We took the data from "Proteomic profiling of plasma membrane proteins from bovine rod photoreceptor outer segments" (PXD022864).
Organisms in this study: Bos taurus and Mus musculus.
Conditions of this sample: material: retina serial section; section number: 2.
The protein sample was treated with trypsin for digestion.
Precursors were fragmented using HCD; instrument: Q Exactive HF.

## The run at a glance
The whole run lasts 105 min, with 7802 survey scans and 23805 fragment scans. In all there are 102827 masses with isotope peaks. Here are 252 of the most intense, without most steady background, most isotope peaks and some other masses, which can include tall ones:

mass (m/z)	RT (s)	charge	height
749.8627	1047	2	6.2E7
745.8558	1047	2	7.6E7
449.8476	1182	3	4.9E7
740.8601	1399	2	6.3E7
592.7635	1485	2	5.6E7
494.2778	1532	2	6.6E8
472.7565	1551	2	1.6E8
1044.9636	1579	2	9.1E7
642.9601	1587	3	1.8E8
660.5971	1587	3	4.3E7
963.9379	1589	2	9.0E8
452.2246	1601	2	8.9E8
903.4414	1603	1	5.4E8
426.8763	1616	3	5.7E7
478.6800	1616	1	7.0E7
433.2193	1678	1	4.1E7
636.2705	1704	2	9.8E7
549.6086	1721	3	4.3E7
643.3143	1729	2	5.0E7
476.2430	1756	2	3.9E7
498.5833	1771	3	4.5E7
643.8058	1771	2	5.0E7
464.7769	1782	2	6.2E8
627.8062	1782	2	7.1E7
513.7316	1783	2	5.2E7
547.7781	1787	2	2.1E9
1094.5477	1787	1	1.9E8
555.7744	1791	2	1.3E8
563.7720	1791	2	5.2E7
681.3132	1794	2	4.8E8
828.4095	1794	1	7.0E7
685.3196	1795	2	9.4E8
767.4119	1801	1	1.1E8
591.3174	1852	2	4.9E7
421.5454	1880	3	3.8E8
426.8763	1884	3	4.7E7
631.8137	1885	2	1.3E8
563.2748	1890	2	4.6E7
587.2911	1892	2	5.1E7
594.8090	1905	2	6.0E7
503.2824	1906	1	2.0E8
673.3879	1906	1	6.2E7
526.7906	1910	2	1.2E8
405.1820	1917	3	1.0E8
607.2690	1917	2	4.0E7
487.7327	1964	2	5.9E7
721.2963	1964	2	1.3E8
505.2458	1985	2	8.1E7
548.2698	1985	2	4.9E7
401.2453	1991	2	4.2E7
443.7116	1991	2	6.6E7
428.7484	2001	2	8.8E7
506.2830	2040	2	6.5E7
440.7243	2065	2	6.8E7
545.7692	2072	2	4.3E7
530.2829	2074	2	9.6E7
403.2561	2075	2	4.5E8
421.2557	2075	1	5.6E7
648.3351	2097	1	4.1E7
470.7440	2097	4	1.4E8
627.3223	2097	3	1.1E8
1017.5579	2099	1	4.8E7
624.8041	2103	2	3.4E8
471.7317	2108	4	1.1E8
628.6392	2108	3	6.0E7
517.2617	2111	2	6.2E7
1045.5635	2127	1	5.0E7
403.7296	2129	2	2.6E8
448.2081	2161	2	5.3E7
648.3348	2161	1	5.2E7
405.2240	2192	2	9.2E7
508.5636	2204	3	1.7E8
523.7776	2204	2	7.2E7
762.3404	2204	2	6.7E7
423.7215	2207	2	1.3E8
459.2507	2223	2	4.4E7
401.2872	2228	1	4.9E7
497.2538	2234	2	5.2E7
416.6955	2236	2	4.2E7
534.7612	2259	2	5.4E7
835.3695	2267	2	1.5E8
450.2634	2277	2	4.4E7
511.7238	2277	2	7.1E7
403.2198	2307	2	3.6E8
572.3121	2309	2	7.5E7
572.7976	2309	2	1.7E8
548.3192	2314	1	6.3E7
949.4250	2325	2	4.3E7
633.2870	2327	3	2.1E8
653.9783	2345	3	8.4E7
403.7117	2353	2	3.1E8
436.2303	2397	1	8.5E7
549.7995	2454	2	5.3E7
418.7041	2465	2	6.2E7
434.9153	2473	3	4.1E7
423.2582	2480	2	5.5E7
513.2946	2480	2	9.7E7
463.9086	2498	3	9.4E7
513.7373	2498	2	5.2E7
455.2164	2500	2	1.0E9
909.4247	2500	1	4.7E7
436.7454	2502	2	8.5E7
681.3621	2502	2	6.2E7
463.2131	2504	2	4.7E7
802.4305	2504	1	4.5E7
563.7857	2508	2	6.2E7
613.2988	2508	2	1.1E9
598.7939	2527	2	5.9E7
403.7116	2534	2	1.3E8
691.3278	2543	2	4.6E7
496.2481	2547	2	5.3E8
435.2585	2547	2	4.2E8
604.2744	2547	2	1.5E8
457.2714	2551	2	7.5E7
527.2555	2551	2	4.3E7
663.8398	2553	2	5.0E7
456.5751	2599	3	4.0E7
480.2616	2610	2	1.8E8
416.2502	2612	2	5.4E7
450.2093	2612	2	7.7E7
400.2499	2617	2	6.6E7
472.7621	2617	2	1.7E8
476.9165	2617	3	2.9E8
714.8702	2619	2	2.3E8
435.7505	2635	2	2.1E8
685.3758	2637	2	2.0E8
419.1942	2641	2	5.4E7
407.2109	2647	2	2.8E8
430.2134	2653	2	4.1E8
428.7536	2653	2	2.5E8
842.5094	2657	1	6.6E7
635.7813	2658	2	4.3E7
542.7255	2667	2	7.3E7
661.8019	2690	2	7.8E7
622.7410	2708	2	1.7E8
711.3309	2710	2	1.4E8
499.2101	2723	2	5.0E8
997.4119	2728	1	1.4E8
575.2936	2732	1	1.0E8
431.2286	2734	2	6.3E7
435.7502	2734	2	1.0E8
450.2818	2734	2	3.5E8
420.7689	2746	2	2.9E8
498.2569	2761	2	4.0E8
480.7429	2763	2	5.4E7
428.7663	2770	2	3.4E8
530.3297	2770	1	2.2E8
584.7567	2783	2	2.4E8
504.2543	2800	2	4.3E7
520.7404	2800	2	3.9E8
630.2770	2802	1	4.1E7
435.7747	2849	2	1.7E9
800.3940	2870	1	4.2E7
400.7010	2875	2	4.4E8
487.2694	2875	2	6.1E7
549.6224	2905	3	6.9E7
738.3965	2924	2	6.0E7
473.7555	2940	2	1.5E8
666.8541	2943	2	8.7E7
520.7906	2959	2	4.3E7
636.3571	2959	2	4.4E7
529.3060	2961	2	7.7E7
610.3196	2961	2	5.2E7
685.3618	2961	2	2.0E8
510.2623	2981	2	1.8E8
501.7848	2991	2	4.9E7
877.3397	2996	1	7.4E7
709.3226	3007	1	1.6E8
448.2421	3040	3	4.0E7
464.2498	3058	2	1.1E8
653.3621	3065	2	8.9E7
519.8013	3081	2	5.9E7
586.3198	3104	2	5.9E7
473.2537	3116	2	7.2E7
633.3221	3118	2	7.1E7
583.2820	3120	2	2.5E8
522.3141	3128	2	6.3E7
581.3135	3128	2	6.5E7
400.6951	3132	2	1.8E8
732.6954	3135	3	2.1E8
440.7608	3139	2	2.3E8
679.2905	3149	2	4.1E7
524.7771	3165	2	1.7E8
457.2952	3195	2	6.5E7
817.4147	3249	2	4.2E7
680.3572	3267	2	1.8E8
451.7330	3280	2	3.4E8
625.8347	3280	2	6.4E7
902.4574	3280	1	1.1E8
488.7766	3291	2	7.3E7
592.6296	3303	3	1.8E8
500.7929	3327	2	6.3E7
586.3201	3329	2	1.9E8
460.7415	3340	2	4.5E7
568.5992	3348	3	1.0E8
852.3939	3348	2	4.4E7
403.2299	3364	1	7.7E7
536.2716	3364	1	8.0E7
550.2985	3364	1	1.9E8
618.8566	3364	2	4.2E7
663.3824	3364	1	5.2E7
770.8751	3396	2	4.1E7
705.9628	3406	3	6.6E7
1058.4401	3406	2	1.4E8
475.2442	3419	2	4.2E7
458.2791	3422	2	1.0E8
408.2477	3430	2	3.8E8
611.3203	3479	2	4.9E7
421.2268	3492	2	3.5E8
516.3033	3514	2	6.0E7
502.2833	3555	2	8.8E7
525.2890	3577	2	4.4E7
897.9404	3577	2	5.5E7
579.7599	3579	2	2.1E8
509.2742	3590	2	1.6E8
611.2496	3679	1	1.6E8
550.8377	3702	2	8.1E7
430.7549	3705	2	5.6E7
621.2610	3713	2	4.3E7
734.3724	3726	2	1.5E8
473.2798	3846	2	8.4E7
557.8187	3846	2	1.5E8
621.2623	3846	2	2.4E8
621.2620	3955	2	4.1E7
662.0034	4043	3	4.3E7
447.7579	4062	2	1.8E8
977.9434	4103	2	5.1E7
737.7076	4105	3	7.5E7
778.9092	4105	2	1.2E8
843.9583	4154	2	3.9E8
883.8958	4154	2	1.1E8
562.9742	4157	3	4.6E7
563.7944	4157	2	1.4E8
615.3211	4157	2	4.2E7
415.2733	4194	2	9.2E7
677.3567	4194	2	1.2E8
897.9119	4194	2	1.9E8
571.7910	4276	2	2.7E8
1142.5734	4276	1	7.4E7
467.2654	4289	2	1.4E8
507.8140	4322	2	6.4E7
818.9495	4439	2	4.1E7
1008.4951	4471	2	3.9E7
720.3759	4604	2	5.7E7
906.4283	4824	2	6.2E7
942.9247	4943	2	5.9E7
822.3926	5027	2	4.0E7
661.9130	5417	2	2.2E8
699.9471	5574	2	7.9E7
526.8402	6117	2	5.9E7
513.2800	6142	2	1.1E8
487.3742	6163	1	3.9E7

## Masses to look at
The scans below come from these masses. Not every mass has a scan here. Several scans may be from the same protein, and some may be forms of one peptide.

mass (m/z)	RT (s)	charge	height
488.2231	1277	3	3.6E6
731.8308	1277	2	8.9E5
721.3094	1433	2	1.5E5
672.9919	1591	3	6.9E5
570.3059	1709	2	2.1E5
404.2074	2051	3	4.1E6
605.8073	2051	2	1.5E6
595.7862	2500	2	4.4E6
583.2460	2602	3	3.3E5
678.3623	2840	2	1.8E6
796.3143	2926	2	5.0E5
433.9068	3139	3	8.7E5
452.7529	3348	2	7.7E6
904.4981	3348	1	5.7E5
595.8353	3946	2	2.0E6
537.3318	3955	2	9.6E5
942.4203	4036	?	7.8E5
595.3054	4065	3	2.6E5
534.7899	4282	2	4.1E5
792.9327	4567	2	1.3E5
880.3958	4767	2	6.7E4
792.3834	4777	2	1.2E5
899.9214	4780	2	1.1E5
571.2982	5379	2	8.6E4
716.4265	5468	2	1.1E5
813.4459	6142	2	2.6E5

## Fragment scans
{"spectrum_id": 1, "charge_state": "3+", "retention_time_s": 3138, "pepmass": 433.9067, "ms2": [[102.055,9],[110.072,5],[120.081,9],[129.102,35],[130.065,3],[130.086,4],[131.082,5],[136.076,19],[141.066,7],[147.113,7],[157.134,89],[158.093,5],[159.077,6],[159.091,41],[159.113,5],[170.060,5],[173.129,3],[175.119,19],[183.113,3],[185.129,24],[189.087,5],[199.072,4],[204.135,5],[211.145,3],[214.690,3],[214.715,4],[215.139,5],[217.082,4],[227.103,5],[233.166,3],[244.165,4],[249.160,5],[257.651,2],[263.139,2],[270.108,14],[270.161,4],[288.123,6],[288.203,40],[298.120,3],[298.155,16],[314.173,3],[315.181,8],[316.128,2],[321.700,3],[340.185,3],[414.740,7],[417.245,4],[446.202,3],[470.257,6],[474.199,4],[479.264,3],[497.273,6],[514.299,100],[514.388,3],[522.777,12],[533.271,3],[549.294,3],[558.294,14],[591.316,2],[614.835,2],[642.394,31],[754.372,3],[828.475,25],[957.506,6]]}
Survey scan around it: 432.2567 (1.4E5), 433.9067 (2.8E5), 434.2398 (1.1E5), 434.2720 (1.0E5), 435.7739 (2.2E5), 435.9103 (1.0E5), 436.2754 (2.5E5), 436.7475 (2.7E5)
Marked peaks: y1+ +R (175.119), y2+ +I (288.203), y3+ +E (417.245), y4+ +P (514.299), y4++ (257.651), y5+ +K (642.394), y5++ (321.700), y6+ +W (828.475), y6++ (414.740), y7+ +E (957.506), y7++ (479.264), y8++ +S (522.777), y9++ +A (558.294), y10++ +L (614.835), b2+ +AL (185.129), y1-NH3+ (158.093), y4-NH3+ (497.273), y7-H2O++ (470.257), y9-H2O++ (549.294), a2+ (157.134), int(AS-CO) (131.082), int(AS-H2O) (141.066), int(AS) (159.077), int(SE-CO) (189.087), int(SE-H2O) (199.072), int(SE) (217.082), int(PE) (227.103), int(EW-H2O) (298.120), int(WK) (315.181), int(EW) (316.128), int(PEI) (340.185), int(ASEW) (474.199), E immonium (102.055), W immonium (159.091)
Best match: ALASEWKPEIR - confident

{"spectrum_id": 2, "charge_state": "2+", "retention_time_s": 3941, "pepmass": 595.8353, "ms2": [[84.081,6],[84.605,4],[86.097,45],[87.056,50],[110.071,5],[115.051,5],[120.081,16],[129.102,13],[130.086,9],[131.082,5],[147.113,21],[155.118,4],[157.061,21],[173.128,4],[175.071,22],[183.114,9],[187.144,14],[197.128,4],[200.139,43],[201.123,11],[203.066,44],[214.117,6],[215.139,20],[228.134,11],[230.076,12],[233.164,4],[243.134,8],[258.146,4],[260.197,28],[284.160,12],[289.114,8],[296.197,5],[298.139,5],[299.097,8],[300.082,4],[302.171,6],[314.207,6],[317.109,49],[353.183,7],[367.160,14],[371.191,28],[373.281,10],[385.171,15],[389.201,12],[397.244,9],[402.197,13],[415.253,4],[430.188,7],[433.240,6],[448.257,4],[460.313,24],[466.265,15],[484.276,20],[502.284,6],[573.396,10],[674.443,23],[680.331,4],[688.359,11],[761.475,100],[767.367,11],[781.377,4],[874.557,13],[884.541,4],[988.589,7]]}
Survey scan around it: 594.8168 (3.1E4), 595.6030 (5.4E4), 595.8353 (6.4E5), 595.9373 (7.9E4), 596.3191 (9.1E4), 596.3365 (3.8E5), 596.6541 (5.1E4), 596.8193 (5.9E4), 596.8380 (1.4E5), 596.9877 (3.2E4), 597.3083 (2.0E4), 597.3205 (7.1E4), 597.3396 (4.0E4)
Marked peaks: y1+ +K (147.113), y2+ +L (260.197), y3+ +I (373.281), y4+ +S (460.313), y5+ +I (573.396), y6+ +T (674.443), y7+ +S (761.475), y8+ +I (874.557), b2+ +SD (203.066), b3+ +N (317.109), b4+ +I (430.188), y1-H2O+ (129.102), y1-NH3+ (130.086), b3-H2O+ (299.097), b3-NH3+ (300.082), a2+ (175.071), a3+ (289.114), a4+ (402.197), int(IS-CO) (173.128), int(IS-H2O) (183.114), int(TI-CO) (187.144), int(TI-H2O) (197.128), int(NI-CO) (200.139), int(IS) (201.123), int(TI) (215.139), int(NI) (228.134), int(DN) (230.076), int(IST-H2O) (284.160), int(ISI-H2O) (296.197), int(IST) (302.171), int(ISI) (314.207), int(STIS) (389.201), int(ISTI) (415.253), K-NH3 immonium (84.081), L/I immonium (86.097), N immonium (87.056)
Best match: SDNISTISILK - confident

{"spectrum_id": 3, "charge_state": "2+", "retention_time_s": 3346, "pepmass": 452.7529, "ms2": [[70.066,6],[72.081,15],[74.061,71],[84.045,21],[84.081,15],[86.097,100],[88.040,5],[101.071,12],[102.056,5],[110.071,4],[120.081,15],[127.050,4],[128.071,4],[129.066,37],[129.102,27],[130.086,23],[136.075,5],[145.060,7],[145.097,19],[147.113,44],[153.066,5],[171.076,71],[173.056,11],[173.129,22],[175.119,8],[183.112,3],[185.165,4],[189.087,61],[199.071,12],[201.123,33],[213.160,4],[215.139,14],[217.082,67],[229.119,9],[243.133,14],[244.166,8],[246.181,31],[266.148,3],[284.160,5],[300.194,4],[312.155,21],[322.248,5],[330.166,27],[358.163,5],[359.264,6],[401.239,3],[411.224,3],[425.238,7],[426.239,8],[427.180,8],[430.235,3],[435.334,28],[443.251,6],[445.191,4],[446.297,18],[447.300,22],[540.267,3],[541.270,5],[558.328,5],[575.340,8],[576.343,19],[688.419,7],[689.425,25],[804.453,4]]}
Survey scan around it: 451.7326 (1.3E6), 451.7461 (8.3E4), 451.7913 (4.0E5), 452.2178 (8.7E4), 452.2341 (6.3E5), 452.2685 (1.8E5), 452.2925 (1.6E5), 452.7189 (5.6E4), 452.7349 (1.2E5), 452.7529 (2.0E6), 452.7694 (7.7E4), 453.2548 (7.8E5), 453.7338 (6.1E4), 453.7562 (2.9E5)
Marked peaks: y1+ +K (147.113), y2+ +V (246.181), y3+ +L (359.264), y4+ +S (446.297), y5+ +E (575.340), y6+ +L (688.419), b2+ +TD (217.082), b3+ +L (330.166), y1-H2O+ (129.102), y1-NH3+ (130.086), y4-NH3++ (215.139), b2-H2O+ (199.071), b3-H2O+ (312.155), a1+ (74.061), a2+ (189.087), int(SL-CO) (173.129), int(SL-H2O) (183.112), int(LV-CO) (185.165), int(SL) (201.123), int(LV) (213.160), int(DL) (229.119), int(LE) (243.133), int(SLV) (300.194), int(DLE) (358.163), int(LESL) (443.251), int(DLES) (445.191), V immonium (72.081), E-H2O immonium (84.045), K-NH3 immonium (84.081), L/I immonium (86.097), D immonium (88.040), E immonium (102.056)
Best match: TDLESLVK - confident

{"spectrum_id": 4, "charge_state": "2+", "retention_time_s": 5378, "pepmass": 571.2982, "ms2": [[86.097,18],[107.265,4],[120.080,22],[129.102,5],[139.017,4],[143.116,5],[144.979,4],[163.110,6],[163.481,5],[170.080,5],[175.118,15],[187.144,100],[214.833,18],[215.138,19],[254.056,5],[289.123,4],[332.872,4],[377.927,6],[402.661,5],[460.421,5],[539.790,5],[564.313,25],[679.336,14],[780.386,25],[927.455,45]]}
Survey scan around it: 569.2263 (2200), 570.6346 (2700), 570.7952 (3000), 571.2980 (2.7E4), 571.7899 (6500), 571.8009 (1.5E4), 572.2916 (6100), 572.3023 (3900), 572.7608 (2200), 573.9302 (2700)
Marked peaks: y1+ +R (175.118), y4+ +LFE (564.313), y5+ +D (679.336), y6+ +T (780.386), y7+ +F (927.455), b2+ +TL (215.138), a2+ (187.144), L/I immonium (86.097), F immonium (120.080)
Best match: TLFTDLFER - confident

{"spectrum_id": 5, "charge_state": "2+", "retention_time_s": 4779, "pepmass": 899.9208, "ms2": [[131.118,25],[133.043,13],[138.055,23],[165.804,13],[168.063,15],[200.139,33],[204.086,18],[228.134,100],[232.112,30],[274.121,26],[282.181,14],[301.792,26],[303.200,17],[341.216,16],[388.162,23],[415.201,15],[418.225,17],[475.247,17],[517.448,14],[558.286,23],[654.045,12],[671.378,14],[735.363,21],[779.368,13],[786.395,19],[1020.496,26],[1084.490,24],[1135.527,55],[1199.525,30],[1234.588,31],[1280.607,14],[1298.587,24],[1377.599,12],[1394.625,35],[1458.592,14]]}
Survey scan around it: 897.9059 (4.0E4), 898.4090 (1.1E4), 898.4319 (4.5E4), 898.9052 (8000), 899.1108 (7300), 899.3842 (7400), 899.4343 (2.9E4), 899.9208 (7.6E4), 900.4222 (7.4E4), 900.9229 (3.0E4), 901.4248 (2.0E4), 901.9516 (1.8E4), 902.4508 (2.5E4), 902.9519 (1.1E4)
Marked peaks: y3+ +GVK (303.200), y4+ +D (418.225), y5+ +G (475.247), y7+ +IM[Oxidation] (735.363), y10+ +SFD (1084.490), y11+ +D (1199.525), y12+ +V (1298.587), y13+ +C[Carbamidomethyl] (1458.592), b3+ +GGI (228.134), b4+ +L (341.216), y6-CH4SO+ (558.286), y8-CH4SO+ (786.395), y10-CH4SO+ (1020.496), y12-CH4SO+ (1234.588), a3+ (200.139), C(cam) immonium (133.043)
Best match: GGILC[Carbamidomethyl]VDSFDIM[Oxidation]GDGVK - confident

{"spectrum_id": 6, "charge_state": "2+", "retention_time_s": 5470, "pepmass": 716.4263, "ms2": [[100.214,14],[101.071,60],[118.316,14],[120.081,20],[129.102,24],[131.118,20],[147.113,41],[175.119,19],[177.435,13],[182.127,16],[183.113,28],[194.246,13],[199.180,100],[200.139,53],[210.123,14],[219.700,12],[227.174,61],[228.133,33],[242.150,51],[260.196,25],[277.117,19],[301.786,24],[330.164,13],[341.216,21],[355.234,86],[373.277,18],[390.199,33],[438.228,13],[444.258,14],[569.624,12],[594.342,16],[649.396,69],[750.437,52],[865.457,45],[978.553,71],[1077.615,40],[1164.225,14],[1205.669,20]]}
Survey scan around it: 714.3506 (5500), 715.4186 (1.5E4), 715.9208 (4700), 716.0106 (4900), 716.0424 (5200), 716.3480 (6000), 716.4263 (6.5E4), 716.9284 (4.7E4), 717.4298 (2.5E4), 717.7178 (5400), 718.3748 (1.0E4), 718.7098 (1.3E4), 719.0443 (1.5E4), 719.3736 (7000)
Marked peaks: y1+ +K (147.113), y2+ +L (260.196), y3+ +L (373.277), y5+ +P[Oxidation]Y (649.396), y6+ +T (750.437), y7+ +D (865.457), y8+ +L (978.553), y9+ +V (1077.615), y10+ +Q (1205.669), b2+ +LL (227.174), b3+ +Q (355.234), y1-H2O+ (129.102), y10-H2O++ (594.342), a2+ (199.180), int(QV-CO) (200.139), int(QV) (228.133), int(LQ) (242.150), int(P[Oxidation]Y) (277.117), int(LDT) (330.164), int(LQV) (341.216), int(P[Oxidation]YL) (390.199), Q immonium (101.071)
Best match: LLQVLDTP[Oxidation]YLLK - likely

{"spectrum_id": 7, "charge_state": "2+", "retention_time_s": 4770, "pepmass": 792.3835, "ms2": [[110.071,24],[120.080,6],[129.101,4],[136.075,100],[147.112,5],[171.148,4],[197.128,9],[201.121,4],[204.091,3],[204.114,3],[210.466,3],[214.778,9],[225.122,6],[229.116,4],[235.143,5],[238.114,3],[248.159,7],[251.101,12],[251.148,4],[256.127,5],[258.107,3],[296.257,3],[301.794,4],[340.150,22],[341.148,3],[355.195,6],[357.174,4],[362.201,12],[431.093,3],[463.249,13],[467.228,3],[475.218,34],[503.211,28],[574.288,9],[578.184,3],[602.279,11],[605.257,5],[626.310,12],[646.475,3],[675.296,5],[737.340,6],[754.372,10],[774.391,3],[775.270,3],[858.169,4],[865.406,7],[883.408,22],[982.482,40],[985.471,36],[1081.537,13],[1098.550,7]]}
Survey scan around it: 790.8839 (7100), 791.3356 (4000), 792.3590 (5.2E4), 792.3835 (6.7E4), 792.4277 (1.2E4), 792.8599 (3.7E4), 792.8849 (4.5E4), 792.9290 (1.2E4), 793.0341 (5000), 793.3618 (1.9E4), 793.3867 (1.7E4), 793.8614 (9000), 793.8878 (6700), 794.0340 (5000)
Marked peaks: y1+ +K (147.112), y2+ +T (248.159), y3+ +N (362.201), y4+ +T (463.249), y5+ +Y (626.310), y6+ +Q (754.372), y7+ +E (883.408), y8+ +V (982.482), y9+ +V (1081.537), b2+ +[Gln->pyro-Glu]-QI (225.122), b3+ +D (340.150), b4+ +Y (503.211), b5+ +V (602.279), y1-H2O+ (129.101), y6-NH3+ (737.340), y7-H2O+ (865.406), a2+ (197.128), a4+ (475.218), int(ID-CO) (201.121), int(ID) (229.116), int(EQ) (258.107), int(VEQ) (357.174), Y immonium (136.075)
Best match: [Gln->pyro-Glu]-QIDYVVEQYTNTK - confident

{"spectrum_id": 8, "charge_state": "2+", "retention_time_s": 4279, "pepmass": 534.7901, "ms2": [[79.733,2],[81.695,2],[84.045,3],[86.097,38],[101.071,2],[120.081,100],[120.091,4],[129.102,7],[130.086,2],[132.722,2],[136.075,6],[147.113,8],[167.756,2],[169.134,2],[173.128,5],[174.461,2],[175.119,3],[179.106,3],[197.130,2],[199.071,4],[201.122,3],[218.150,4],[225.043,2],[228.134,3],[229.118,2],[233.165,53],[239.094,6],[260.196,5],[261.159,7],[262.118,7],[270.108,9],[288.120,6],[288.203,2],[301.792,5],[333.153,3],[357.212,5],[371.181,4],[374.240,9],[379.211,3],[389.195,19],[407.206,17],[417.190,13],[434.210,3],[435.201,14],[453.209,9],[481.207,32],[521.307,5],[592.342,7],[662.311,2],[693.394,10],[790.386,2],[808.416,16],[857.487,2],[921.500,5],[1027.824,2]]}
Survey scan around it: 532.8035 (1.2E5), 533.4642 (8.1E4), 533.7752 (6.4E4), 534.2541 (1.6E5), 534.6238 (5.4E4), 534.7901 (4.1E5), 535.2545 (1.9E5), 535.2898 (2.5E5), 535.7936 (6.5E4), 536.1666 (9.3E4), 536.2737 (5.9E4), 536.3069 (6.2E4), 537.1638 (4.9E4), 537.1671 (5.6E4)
Marked peaks: y1+ +K (147.113), y2+ +L (260.196), y3+ +N (374.240), y4+ +F (521.307), y5+ +A (592.342), y6+ +T (693.394), y7+ +D (808.416), y8+ +L (921.500), b2+ +FL (261.159), y1-H2O+ (129.102), y1-NH3+ (130.086), y3-NH3+ (357.212), a2+ (233.165), int(LD-CO) (201.122), int(NL) (228.134), int(LD) (229.118), int(FN) (262.118), int(DTA-H2O) (270.108), int(DTA) (288.120), int(AFN) (333.153), L/I immonium (86.097), F immonium (120.081)
Best match: FLDTAFNLK - confident

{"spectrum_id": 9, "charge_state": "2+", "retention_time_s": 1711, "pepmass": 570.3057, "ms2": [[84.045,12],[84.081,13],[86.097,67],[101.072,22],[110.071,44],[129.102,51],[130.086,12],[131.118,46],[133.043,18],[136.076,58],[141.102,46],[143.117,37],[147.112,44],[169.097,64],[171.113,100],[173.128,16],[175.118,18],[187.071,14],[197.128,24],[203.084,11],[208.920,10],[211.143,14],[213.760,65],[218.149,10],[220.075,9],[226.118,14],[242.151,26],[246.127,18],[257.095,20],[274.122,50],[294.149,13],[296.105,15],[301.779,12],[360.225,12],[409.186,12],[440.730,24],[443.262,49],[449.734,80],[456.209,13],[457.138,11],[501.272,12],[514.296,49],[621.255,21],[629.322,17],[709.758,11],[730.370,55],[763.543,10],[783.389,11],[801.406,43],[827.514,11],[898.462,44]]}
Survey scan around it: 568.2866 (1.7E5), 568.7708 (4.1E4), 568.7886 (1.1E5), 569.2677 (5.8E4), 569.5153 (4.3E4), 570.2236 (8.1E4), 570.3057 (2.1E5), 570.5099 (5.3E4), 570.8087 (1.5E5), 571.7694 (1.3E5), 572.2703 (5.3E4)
Marked peaks: y1+ +K (147.112), y2+ +A (218.149), y4+ +PQ (443.262), y5+ +A (514.296), y6+ +D (629.322), y7+ +T (730.370), y8+ +A (801.406), y9+ +P (898.462), y9++ (449.734), b2+ +VA (171.113), b3+ +A (242.151), y1-H2O+ (129.102), y1-NH3+ (130.086), y8-H2O+ (783.389), y9-H2O++ (440.730), a2+ (143.117), int(AP-CO) (141.102), int(AP) (169.097), int(DA) (187.071), int(PQ) (226.118), int(PATDA) (456.209), Q-NH3 immonium (84.045), K-NH3 immonium (84.081), Q immonium (101.072)
Best match: VAAPATDAPQAK - confident

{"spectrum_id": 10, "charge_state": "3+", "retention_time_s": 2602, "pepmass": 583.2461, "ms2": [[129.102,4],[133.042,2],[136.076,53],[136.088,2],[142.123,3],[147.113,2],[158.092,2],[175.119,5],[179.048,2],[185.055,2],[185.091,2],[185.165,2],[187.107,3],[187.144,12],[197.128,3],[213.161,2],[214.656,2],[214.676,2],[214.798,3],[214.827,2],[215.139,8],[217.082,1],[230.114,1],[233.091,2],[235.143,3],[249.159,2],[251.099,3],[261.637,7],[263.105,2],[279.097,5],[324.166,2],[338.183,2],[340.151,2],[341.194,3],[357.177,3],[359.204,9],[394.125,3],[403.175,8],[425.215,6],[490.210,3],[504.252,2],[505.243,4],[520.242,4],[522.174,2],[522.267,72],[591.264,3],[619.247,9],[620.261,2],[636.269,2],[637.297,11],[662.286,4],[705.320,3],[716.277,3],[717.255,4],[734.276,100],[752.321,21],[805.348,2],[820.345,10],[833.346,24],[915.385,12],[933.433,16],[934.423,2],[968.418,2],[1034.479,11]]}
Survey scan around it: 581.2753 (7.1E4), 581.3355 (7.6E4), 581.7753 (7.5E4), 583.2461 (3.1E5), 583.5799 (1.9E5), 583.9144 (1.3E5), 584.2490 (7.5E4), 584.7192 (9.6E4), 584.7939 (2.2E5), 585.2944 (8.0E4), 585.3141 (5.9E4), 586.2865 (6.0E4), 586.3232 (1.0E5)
Marked peaks: y2+ +RY (338.183), y3+ +S (425.215), y4+ +P (522.267), y4++ (261.637), y5+ +D (637.297), y6+ +D (752.321), y7+ +Y (915.385), b3+ +RMD (403.175), b4+ +S (490.210), b5+ +E (619.247), b6+ +D (734.276), b7+ +V (833.346), y4-H2O+ (504.252), y4-NH3+ (505.243), b6-NH3+ (717.255), a7+ (805.348), int(PS) (185.091), int(SE) (217.082), int(YD) (279.097), int(PSR) (341.194), int(YDD) (394.125), Y immonium (136.076)
Best match: RMDSEDVYDDPSRY - confident

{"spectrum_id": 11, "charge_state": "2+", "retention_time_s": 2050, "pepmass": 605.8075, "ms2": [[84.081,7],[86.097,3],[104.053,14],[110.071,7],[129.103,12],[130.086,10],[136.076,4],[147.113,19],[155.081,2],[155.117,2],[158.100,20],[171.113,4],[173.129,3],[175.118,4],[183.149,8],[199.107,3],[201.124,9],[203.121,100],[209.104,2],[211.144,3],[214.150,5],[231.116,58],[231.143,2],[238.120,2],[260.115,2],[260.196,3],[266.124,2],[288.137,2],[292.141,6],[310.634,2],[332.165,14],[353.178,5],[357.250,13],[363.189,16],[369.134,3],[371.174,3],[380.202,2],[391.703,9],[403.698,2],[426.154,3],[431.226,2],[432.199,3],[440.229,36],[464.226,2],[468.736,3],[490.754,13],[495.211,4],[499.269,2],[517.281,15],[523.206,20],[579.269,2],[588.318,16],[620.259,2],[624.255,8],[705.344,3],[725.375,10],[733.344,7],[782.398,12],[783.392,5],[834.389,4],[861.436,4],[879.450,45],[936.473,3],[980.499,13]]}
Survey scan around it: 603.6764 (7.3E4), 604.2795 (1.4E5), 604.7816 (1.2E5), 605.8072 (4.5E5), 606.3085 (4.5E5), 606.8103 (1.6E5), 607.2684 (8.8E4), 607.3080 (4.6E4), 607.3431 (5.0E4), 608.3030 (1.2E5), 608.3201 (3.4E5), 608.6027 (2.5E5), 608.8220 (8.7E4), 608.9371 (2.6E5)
Marked peaks: y1+ +K (147.113), y2+ +I (260.196), y3+ +P (357.250), y4+ +C[Carbamidomethyl] (517.281), y5+ +A (588.318), y6+ +H (725.375), y6++ (363.189), y7+ +G (782.398), y7++ (391.703), y8+ +P (879.450), y8++ (440.229), y9+ +T (980.499), y9++ (490.754), b2+ +MV (231.116), b3+ +T (332.165), y1-H2O+ (129.103), y1-NH3+ (130.086), y4-H2O+ (499.269), a2+ (203.121), int(PG) (155.081), int(TP-CO) (171.113), int(VT-CO) (173.129), int(PI-CO) (183.149), int(TP) (199.107), int(VT) (201.124), int(HA) (209.104), int(PI) (211.144), int(GHA) (266.124), int(PGH) (292.141), int(HAC[Carbamidomethyl]) (369.134), int(C[Carbamidomethyl]PI) (371.174), int(GHAC[Carbamidomethyl]) (426.154), int(PGHAC[Carbamidomethyl]) (523.206), int(PGHAC[Carbamidomethyl]P) (620.259), K-NH3 immonium (84.081), L/I immonium (86.097), M immonium (104.053), H immonium (110.071)
Best match: MVTPGHAC[Carbamidomethyl]PIK - confident

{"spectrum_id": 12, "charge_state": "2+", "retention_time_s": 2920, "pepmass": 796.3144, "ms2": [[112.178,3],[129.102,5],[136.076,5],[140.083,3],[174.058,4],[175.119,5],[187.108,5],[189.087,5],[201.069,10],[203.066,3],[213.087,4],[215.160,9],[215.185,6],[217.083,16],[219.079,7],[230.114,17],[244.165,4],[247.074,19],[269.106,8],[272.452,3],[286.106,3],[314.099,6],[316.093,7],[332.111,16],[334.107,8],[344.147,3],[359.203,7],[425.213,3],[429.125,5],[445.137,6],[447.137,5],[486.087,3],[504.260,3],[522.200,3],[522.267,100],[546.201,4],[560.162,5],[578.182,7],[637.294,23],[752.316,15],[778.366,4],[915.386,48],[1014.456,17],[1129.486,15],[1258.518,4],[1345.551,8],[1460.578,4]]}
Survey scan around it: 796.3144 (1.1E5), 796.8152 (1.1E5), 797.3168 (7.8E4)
Against scan 10, this peptide measures about 156.10 Da lighter. Recurring here: that scan's y3+, y4+, y5+, y6+ and y7+. Moved by the same mass: that scan's b3+ to 247.074 (b2+ here), b4+ to 334.107 (b3+ here), b6+ to 578.182 (b5+ here).
Marked peaks: y3+ +SRY (425.213), y4+ +P (522.267), y5+ +D (637.294), y6+ +D (752.316), y7+ +Y (915.386), y8+ +V (1014.456), y9+ +D (1129.486), y10+ +E (1258.518), y11+ +S (1345.551), y12+ +D (1460.578), b2+ +MD (247.074), b3+ +S (334.107), b5+ +ED (578.182), y4-H2O+ (504.260), b3-H2O+ (316.093), b4-H2O+ (445.137), b5-H2O+ (560.162), a2+ (219.079), int(SE-CO) (189.087), int(DS) (203.066), int(DP) (213.087), int(SE) (217.083), int(DSE-H2O) (314.099), int(DSE) (332.111), int(EDV) (344.147), int(DSED) (447.137), Y immonium (136.076)
Best match: MDSEDVYDDPSRY - confident

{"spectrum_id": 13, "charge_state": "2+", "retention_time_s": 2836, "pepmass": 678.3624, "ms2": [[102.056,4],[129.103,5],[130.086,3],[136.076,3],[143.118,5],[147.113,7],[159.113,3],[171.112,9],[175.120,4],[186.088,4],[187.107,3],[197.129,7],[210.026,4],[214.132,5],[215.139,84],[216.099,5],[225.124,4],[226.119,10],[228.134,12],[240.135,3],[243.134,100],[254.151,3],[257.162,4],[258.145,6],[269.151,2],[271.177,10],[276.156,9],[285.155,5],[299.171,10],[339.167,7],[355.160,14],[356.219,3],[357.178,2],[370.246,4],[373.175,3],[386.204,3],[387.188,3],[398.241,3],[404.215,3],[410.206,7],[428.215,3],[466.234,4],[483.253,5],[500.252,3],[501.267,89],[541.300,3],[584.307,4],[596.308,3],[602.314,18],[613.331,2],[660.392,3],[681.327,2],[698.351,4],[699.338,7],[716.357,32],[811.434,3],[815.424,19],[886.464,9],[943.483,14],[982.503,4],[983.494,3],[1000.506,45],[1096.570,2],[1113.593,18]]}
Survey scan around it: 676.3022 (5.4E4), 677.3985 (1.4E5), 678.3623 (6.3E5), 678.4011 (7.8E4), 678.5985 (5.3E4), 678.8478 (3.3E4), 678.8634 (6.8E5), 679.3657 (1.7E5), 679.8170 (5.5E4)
Marked peaks: y1+ +K (147.113), y2+ +E (276.156), y3+ +Q (404.215), y4+ +P (501.267), y5+ +T (602.314), y6+ +N (716.357), y7+ +V (815.424), y8+ +A (886.464), y9+ +G (943.483), y10+ +G (1000.506), y11+ +L (1113.593), b2+ +LE (243.134), b3+ +L (356.219), b6+ +GGA (541.300), y1-H2O+ (129.103), y1-NH3+ (130.086), y2-H2O+ (258.145), y3-H2O+ (386.204), y3-NH3+ (387.188), y4-H2O+ (483.253), y5-H2O+ (584.307), y6-H2O+ (698.351), y6-NH3+ (699.338), y10-H2O+ (982.503), y11-NH3+ (1096.570), b2-H2O+ (225.124), a2+ (215.139), int(LG-CO) (143.118), int(LG) (171.112), int(GGA) (186.088), int(NT) (216.099), int(PQ) (226.119), int(LGG) (228.134), int(AVN) (285.155), int(LGGA) (299.171), int(PQE) (355.160), int(ELGG) (357.178), E immonium (102.056)
Best match: LELGGAVNTPQEK - confident

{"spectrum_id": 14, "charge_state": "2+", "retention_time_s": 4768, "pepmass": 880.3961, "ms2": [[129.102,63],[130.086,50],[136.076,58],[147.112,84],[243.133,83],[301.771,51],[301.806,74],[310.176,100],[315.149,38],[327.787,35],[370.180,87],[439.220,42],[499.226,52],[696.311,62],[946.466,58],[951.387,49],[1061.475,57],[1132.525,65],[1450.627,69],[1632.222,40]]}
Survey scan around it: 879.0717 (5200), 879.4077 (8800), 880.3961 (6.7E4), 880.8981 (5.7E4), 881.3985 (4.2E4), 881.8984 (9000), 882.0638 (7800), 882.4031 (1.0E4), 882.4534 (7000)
Marked peaks: y1+ +K (147.112), y2+ +Y (310.176), y3+ +E (439.220), y5+ +QE (696.311), y7+ +HL (946.466), y8+ +D (1061.475), y9+ +A (1132.525), b3+ +C[Pyro-carbamidomethyl]IL (370.180), b4+ +E (499.226), b8+ (951.387), b12+ (1450.627), y1-H2O+ (129.102), y1-NH3+ (130.086), int(LE) (243.133), Y immonium (136.076)
Best match: C[Pyro-carbamidomethyl]ILEEADHLQEEYK - likely

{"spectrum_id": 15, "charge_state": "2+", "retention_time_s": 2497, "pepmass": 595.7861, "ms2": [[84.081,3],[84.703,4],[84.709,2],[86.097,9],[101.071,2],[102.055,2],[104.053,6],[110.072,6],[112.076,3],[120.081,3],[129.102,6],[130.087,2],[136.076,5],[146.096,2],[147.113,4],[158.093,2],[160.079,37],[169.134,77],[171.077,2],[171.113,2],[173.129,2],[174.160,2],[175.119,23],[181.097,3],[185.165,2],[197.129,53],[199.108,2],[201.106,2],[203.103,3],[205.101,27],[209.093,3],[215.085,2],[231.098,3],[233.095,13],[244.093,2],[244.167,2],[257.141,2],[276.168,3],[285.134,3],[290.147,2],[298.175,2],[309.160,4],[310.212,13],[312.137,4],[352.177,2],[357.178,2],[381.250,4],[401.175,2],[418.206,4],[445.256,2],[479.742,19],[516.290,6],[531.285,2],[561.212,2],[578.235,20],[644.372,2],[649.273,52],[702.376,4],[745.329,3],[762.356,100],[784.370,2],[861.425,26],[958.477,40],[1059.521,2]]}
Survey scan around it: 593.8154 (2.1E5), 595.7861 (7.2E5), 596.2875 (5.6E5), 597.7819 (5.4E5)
Marked peaks: y1+ +R (175.119), y2+ +D (290.147), y3+ +Q (418.206), y4+ +C[Carbamidomethyl] (578.235), y5+ +A (649.273), y6+ +L (762.356), y7+ +V (861.425), y8+ +P (958.477), y8++ (479.742), y9+ +T (1059.521), b2+ +MT (233.095), y1-NH3+ (158.093), y3-NH3+ (401.175), y4-NH3+ (561.212), y6-NH3+ (745.329), b2-H2O+ (215.085), b3-H2O+ (312.137), a2+ (205.101), int(PV-CO) (169.134), int(TP-CO) (171.113), int(TP-H2O) (181.097), int(PV) (197.129), int(TP) (199.108), int(QD) (244.093), int(TPV) (298.175), int(PVL) (310.212), int(PVLA) (381.250), L/I immonium (86.097), Q immonium (101.071), M immonium (104.053)
Best match: MTPVLAC[Carbamidomethyl]QDR - confident

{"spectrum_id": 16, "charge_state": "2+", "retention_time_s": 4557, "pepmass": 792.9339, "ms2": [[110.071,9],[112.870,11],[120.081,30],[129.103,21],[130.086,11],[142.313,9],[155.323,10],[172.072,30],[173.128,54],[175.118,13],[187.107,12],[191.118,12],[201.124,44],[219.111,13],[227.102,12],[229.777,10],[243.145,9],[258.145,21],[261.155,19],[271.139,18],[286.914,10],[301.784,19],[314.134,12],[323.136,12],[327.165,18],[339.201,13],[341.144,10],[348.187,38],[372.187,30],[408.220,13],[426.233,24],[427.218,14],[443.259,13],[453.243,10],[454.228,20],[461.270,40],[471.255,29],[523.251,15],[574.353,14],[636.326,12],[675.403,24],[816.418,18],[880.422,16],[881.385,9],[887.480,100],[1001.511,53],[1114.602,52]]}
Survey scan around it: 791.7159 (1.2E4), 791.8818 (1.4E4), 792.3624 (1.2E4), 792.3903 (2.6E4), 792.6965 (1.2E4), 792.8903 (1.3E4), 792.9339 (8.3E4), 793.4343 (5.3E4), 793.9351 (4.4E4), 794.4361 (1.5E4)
Marked peaks: y3+ +GGK (261.155), y4+ +S (348.187), y5+ +I (461.270), y6+ +I (574.353), y7+ +T (675.403), y9+ +PD (887.480), y11+ +IN (1114.602), b2+ +SL (201.124), b3+ +G (258.145), b4+ +N (372.187), b5+ +V (471.255), y1-H2O+ (129.103), y1-NH3+ (130.086), y2-NH3+ (187.107), y3-H2O+ (243.145), y5-H2O+ (443.259), b5-H2O+ (453.243), b5-NH3+ (454.228), a2+ (173.128), int(GN) (172.072), int(GNV) (271.139), int(PDT) (314.134), int(PDTI) (427.218)
Best match: SLGNVINPDTIISGGK - confident

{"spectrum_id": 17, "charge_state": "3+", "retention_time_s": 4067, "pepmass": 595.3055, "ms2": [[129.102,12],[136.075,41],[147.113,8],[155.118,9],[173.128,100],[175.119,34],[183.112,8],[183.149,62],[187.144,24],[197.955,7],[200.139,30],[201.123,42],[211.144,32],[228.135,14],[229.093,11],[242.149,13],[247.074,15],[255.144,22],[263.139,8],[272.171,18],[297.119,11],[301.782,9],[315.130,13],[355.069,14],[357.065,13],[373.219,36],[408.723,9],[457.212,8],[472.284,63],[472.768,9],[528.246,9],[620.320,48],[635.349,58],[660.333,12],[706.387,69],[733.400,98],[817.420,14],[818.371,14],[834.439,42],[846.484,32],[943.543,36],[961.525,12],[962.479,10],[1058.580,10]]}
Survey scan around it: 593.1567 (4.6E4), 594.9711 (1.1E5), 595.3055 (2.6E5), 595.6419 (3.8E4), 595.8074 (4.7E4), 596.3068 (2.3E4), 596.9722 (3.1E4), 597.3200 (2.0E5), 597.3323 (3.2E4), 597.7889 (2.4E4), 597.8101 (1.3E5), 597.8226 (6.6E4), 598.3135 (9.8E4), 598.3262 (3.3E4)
Marked peaks: y1+ +R (175.119), y2+ +P (272.171), y3+ +T (373.219), y4+ +V (472.284), y5+ +Y (635.349), y6+ +A (706.387), y7+ +Q (834.439), b2+ +SI (201.123), y2-NH3+ (255.144), y4-NH3++ (228.135), y7-NH3+ (817.420), y7-H2O++ (408.723), b2-H2O+ (183.112), b8-H2O+ (818.371), a2+ (173.128), int(LQ) (242.149), int(YV) (263.139), int(EGQ-H2O) (297.119), int(EGQ) (315.130), Y immonium (136.075)
Best match: SIEGQYGTLQAYVTPR via the M+1 peak - confident

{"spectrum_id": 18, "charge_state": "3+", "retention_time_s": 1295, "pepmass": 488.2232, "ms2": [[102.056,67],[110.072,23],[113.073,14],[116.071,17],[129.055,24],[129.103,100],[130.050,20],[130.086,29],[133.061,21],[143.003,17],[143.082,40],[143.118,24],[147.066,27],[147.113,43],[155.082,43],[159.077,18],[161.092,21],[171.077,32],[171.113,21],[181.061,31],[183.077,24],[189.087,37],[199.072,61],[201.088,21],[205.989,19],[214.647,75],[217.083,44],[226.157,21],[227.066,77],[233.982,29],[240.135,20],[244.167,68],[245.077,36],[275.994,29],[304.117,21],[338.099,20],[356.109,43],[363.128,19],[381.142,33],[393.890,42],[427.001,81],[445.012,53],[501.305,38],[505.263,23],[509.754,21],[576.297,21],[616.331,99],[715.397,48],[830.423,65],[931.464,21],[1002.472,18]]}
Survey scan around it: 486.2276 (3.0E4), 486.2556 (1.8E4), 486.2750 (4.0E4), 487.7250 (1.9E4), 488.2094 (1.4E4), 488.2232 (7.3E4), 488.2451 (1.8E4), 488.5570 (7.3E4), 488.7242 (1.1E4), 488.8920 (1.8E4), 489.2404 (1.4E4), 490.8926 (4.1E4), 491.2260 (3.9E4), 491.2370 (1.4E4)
Marked peaks: y1+ +K (147.113), y2+ +P (244.167), y4+ +EK (501.305), y5+ +D (616.331), y6+ +V (715.397), y7+ +D (830.423), y8+ +T (931.464), y9++ +S (509.754), b2+ +ED (245.077), y1-H2O+ (129.103), y1-NH3+ (130.086), y2-H2O+ (226.157), b2-H2O+ (227.066), b3-H2O+ (356.109), a1+ (102.056), a2+ (217.083)
Best match: EDEASTDVDEKPK - confident

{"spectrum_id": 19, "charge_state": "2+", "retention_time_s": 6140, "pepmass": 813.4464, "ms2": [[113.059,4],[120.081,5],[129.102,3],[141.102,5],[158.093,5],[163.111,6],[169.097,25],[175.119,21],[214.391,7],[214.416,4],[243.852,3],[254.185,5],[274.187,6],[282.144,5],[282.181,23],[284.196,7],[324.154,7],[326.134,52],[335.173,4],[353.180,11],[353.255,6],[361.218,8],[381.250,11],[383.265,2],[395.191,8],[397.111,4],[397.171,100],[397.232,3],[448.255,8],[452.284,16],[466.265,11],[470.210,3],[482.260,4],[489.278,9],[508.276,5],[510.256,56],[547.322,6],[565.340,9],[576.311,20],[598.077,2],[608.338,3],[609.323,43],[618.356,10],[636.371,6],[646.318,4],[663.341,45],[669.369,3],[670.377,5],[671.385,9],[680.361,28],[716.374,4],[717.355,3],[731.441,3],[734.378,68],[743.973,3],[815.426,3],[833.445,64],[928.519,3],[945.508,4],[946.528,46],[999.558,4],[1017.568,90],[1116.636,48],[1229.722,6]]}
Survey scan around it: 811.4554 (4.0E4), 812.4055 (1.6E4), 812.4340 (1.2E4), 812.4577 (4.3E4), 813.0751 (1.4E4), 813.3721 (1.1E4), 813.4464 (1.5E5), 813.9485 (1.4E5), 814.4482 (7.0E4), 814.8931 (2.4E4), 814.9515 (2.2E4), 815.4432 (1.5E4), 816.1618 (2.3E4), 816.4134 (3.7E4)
Marked peaks: -
Best match: no confident match

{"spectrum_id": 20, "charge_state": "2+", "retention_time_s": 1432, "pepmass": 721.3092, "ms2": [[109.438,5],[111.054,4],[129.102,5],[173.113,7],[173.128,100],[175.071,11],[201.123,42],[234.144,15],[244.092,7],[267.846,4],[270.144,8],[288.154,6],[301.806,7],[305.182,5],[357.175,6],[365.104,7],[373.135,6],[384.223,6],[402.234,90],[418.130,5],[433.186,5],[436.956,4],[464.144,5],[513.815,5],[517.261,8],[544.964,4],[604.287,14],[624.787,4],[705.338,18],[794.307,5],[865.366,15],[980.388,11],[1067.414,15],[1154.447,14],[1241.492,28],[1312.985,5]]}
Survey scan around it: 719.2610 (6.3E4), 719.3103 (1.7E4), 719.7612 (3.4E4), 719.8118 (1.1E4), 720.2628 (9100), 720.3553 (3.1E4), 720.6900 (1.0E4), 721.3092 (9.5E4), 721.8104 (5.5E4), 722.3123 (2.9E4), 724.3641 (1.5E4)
Marked peaks: y2+ +SK (234.144), y3+ +A (305.182), y4+ +P (402.234), y5+ +D (517.261), y6+ +S (604.287), y7+ +T (705.338), y8+ +C[Carbamidomethyl] (865.366), y8++ (433.186), y9+ +D (980.388), y10+ +S (1067.414), y11+ +S (1154.447), y12+ +S (1241.492), b2+ +SL (201.123), b3+ +S (288.154), y1-H2O+ (129.102), y4-H2O+ (384.223), b3-H2O+ (270.144), b4-H2O+ (357.175), a2+ (173.128), int(SS) (175.071), int(SDC[Carbamidomethyl]T) (464.144)
Best match: SLSSSDC[Carbamidomethyl]TSDPASK - confident

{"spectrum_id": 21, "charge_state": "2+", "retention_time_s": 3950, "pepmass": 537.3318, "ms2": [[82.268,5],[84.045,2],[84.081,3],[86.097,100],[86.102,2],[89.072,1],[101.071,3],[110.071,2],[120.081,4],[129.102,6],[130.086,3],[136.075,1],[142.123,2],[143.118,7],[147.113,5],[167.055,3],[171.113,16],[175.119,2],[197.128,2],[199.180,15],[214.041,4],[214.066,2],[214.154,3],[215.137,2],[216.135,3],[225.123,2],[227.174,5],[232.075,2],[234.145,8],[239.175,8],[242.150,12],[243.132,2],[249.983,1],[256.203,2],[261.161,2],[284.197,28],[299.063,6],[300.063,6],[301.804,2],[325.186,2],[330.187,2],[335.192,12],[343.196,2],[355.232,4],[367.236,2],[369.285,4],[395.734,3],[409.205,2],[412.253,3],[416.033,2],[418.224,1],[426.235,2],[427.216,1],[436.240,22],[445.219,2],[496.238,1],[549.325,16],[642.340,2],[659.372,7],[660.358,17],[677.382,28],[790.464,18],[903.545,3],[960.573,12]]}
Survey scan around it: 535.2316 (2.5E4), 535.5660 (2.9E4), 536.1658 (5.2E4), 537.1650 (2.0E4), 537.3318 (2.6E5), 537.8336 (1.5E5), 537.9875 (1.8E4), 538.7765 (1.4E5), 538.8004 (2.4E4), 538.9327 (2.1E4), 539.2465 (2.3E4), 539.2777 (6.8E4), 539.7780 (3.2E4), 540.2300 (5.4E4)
Marked peaks: y1+ +K (147.113), y2+ +S (234.145), y3+ +T (335.192), y4+ +T (436.240), y5+ +I (549.325), y6+ +Q (677.382), y7+ +I (790.464), y7++ (395.734), y8+ +L (903.545), y9+ +G (960.573), b2+ +LG (171.113), b3+ +L (284.197), y1-H2O+ (129.102), y1-NH3+ (130.086), y2-H2O+ (216.135), y6-H2O+ (659.372), y6-NH3+ (660.358), y6-H2O++ (330.187), a2+ (143.118), a3+ (256.203), int(IT-H2O) (197.128), int(LI-CO) (199.180), int(IQ-CO) (214.154), int(IT) (215.137), int(LI) (227.174), int(IQ) (242.150), int(QIT-H2O) (325.186), int(QIT) (343.196), int(LIQ) (355.232), int(GLIQ) (412.253), Q-NH3 immonium (84.045), K-NH3 immonium (84.081), L/I immonium (86.097), Q immonium (101.071)
Best match: LGLIQITTSK - confident

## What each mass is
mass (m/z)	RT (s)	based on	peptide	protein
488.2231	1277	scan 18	EDEASTDVDEKPK	Slc16a1
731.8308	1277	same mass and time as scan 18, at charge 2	EDEASTDVDEKPK	Slc16a1
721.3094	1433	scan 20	SLSSSDC[Carbamidomethyl]TSDPASK	Prom1
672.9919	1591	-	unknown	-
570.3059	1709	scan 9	VAAPATDAPQAK	Ncam1
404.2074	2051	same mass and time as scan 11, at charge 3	MVTPGHAC[Carbamidomethyl]PIK	Aldoc
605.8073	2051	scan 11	MVTPGHAC[Carbamidomethyl]PIK	Aldoc
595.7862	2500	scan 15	MTPVLAC[Carbamidomethyl]QDR	a variant or close relative of Bbs7
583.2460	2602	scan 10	RMDSEDVYDDPSRY	a variant or close relative of Prom1
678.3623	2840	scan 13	LELGGAVNTPQEK	Bbs7
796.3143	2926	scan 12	MDSEDVYDDPSRY	a variant or close relative of Prom1
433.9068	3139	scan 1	ALASEWKPEIR	Ncam1
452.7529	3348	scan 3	TDLESLVK	Prom1
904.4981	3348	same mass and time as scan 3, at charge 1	TDLESLVK	Prom1
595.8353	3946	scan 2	SDNISTISILK	Bbs7
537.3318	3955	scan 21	LGLIQITTSK	Bbs7
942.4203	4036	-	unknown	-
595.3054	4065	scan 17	SIEGQYGTLQAYVTPR via the M+1 peak	Bbs7
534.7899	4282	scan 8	FLDTAFNLK	Ogdhl
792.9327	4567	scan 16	SLGNVINPDTIISGGK	Iars2
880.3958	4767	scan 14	C[Pyro-carbamidomethyl]ILEEADHLQEEYK (uncertain)	Bbs7, if the peptide is right
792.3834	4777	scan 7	[Gln->pyro-Glu]-QIDYVVEQYTNTK	Prom1
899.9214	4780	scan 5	GGILC[Carbamidomethyl]VDSFDIM[Oxidation]GDGVK	Bbs7
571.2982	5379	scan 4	TLFTDLFER	Csnk1g1
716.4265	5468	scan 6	LLQVLDTP[Oxidation]YLLK (uncertain)	Prom1, if the peptide is right
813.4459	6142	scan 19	unknown	-

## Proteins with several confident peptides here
- Scans 1 and 9: 2 peptides of Neural cell adhesion molecule 1 (Ncam1, P13595). These scans cover residues 641-651 and 963-974 of its 1115 residues.
- Scans 2, 5, 13, 15, 17 and 21: 6 peptides of BBSome complex member BBS7 (Bbs7, Q8K2G4) or of its close relatives. Scan 14 may belong here too.
- Scans 3, 7, 10, 12 and 20: 5 peptides of Prominin-1 (Prom1, O54990) or of its close relatives. Scan 6 may belong here too.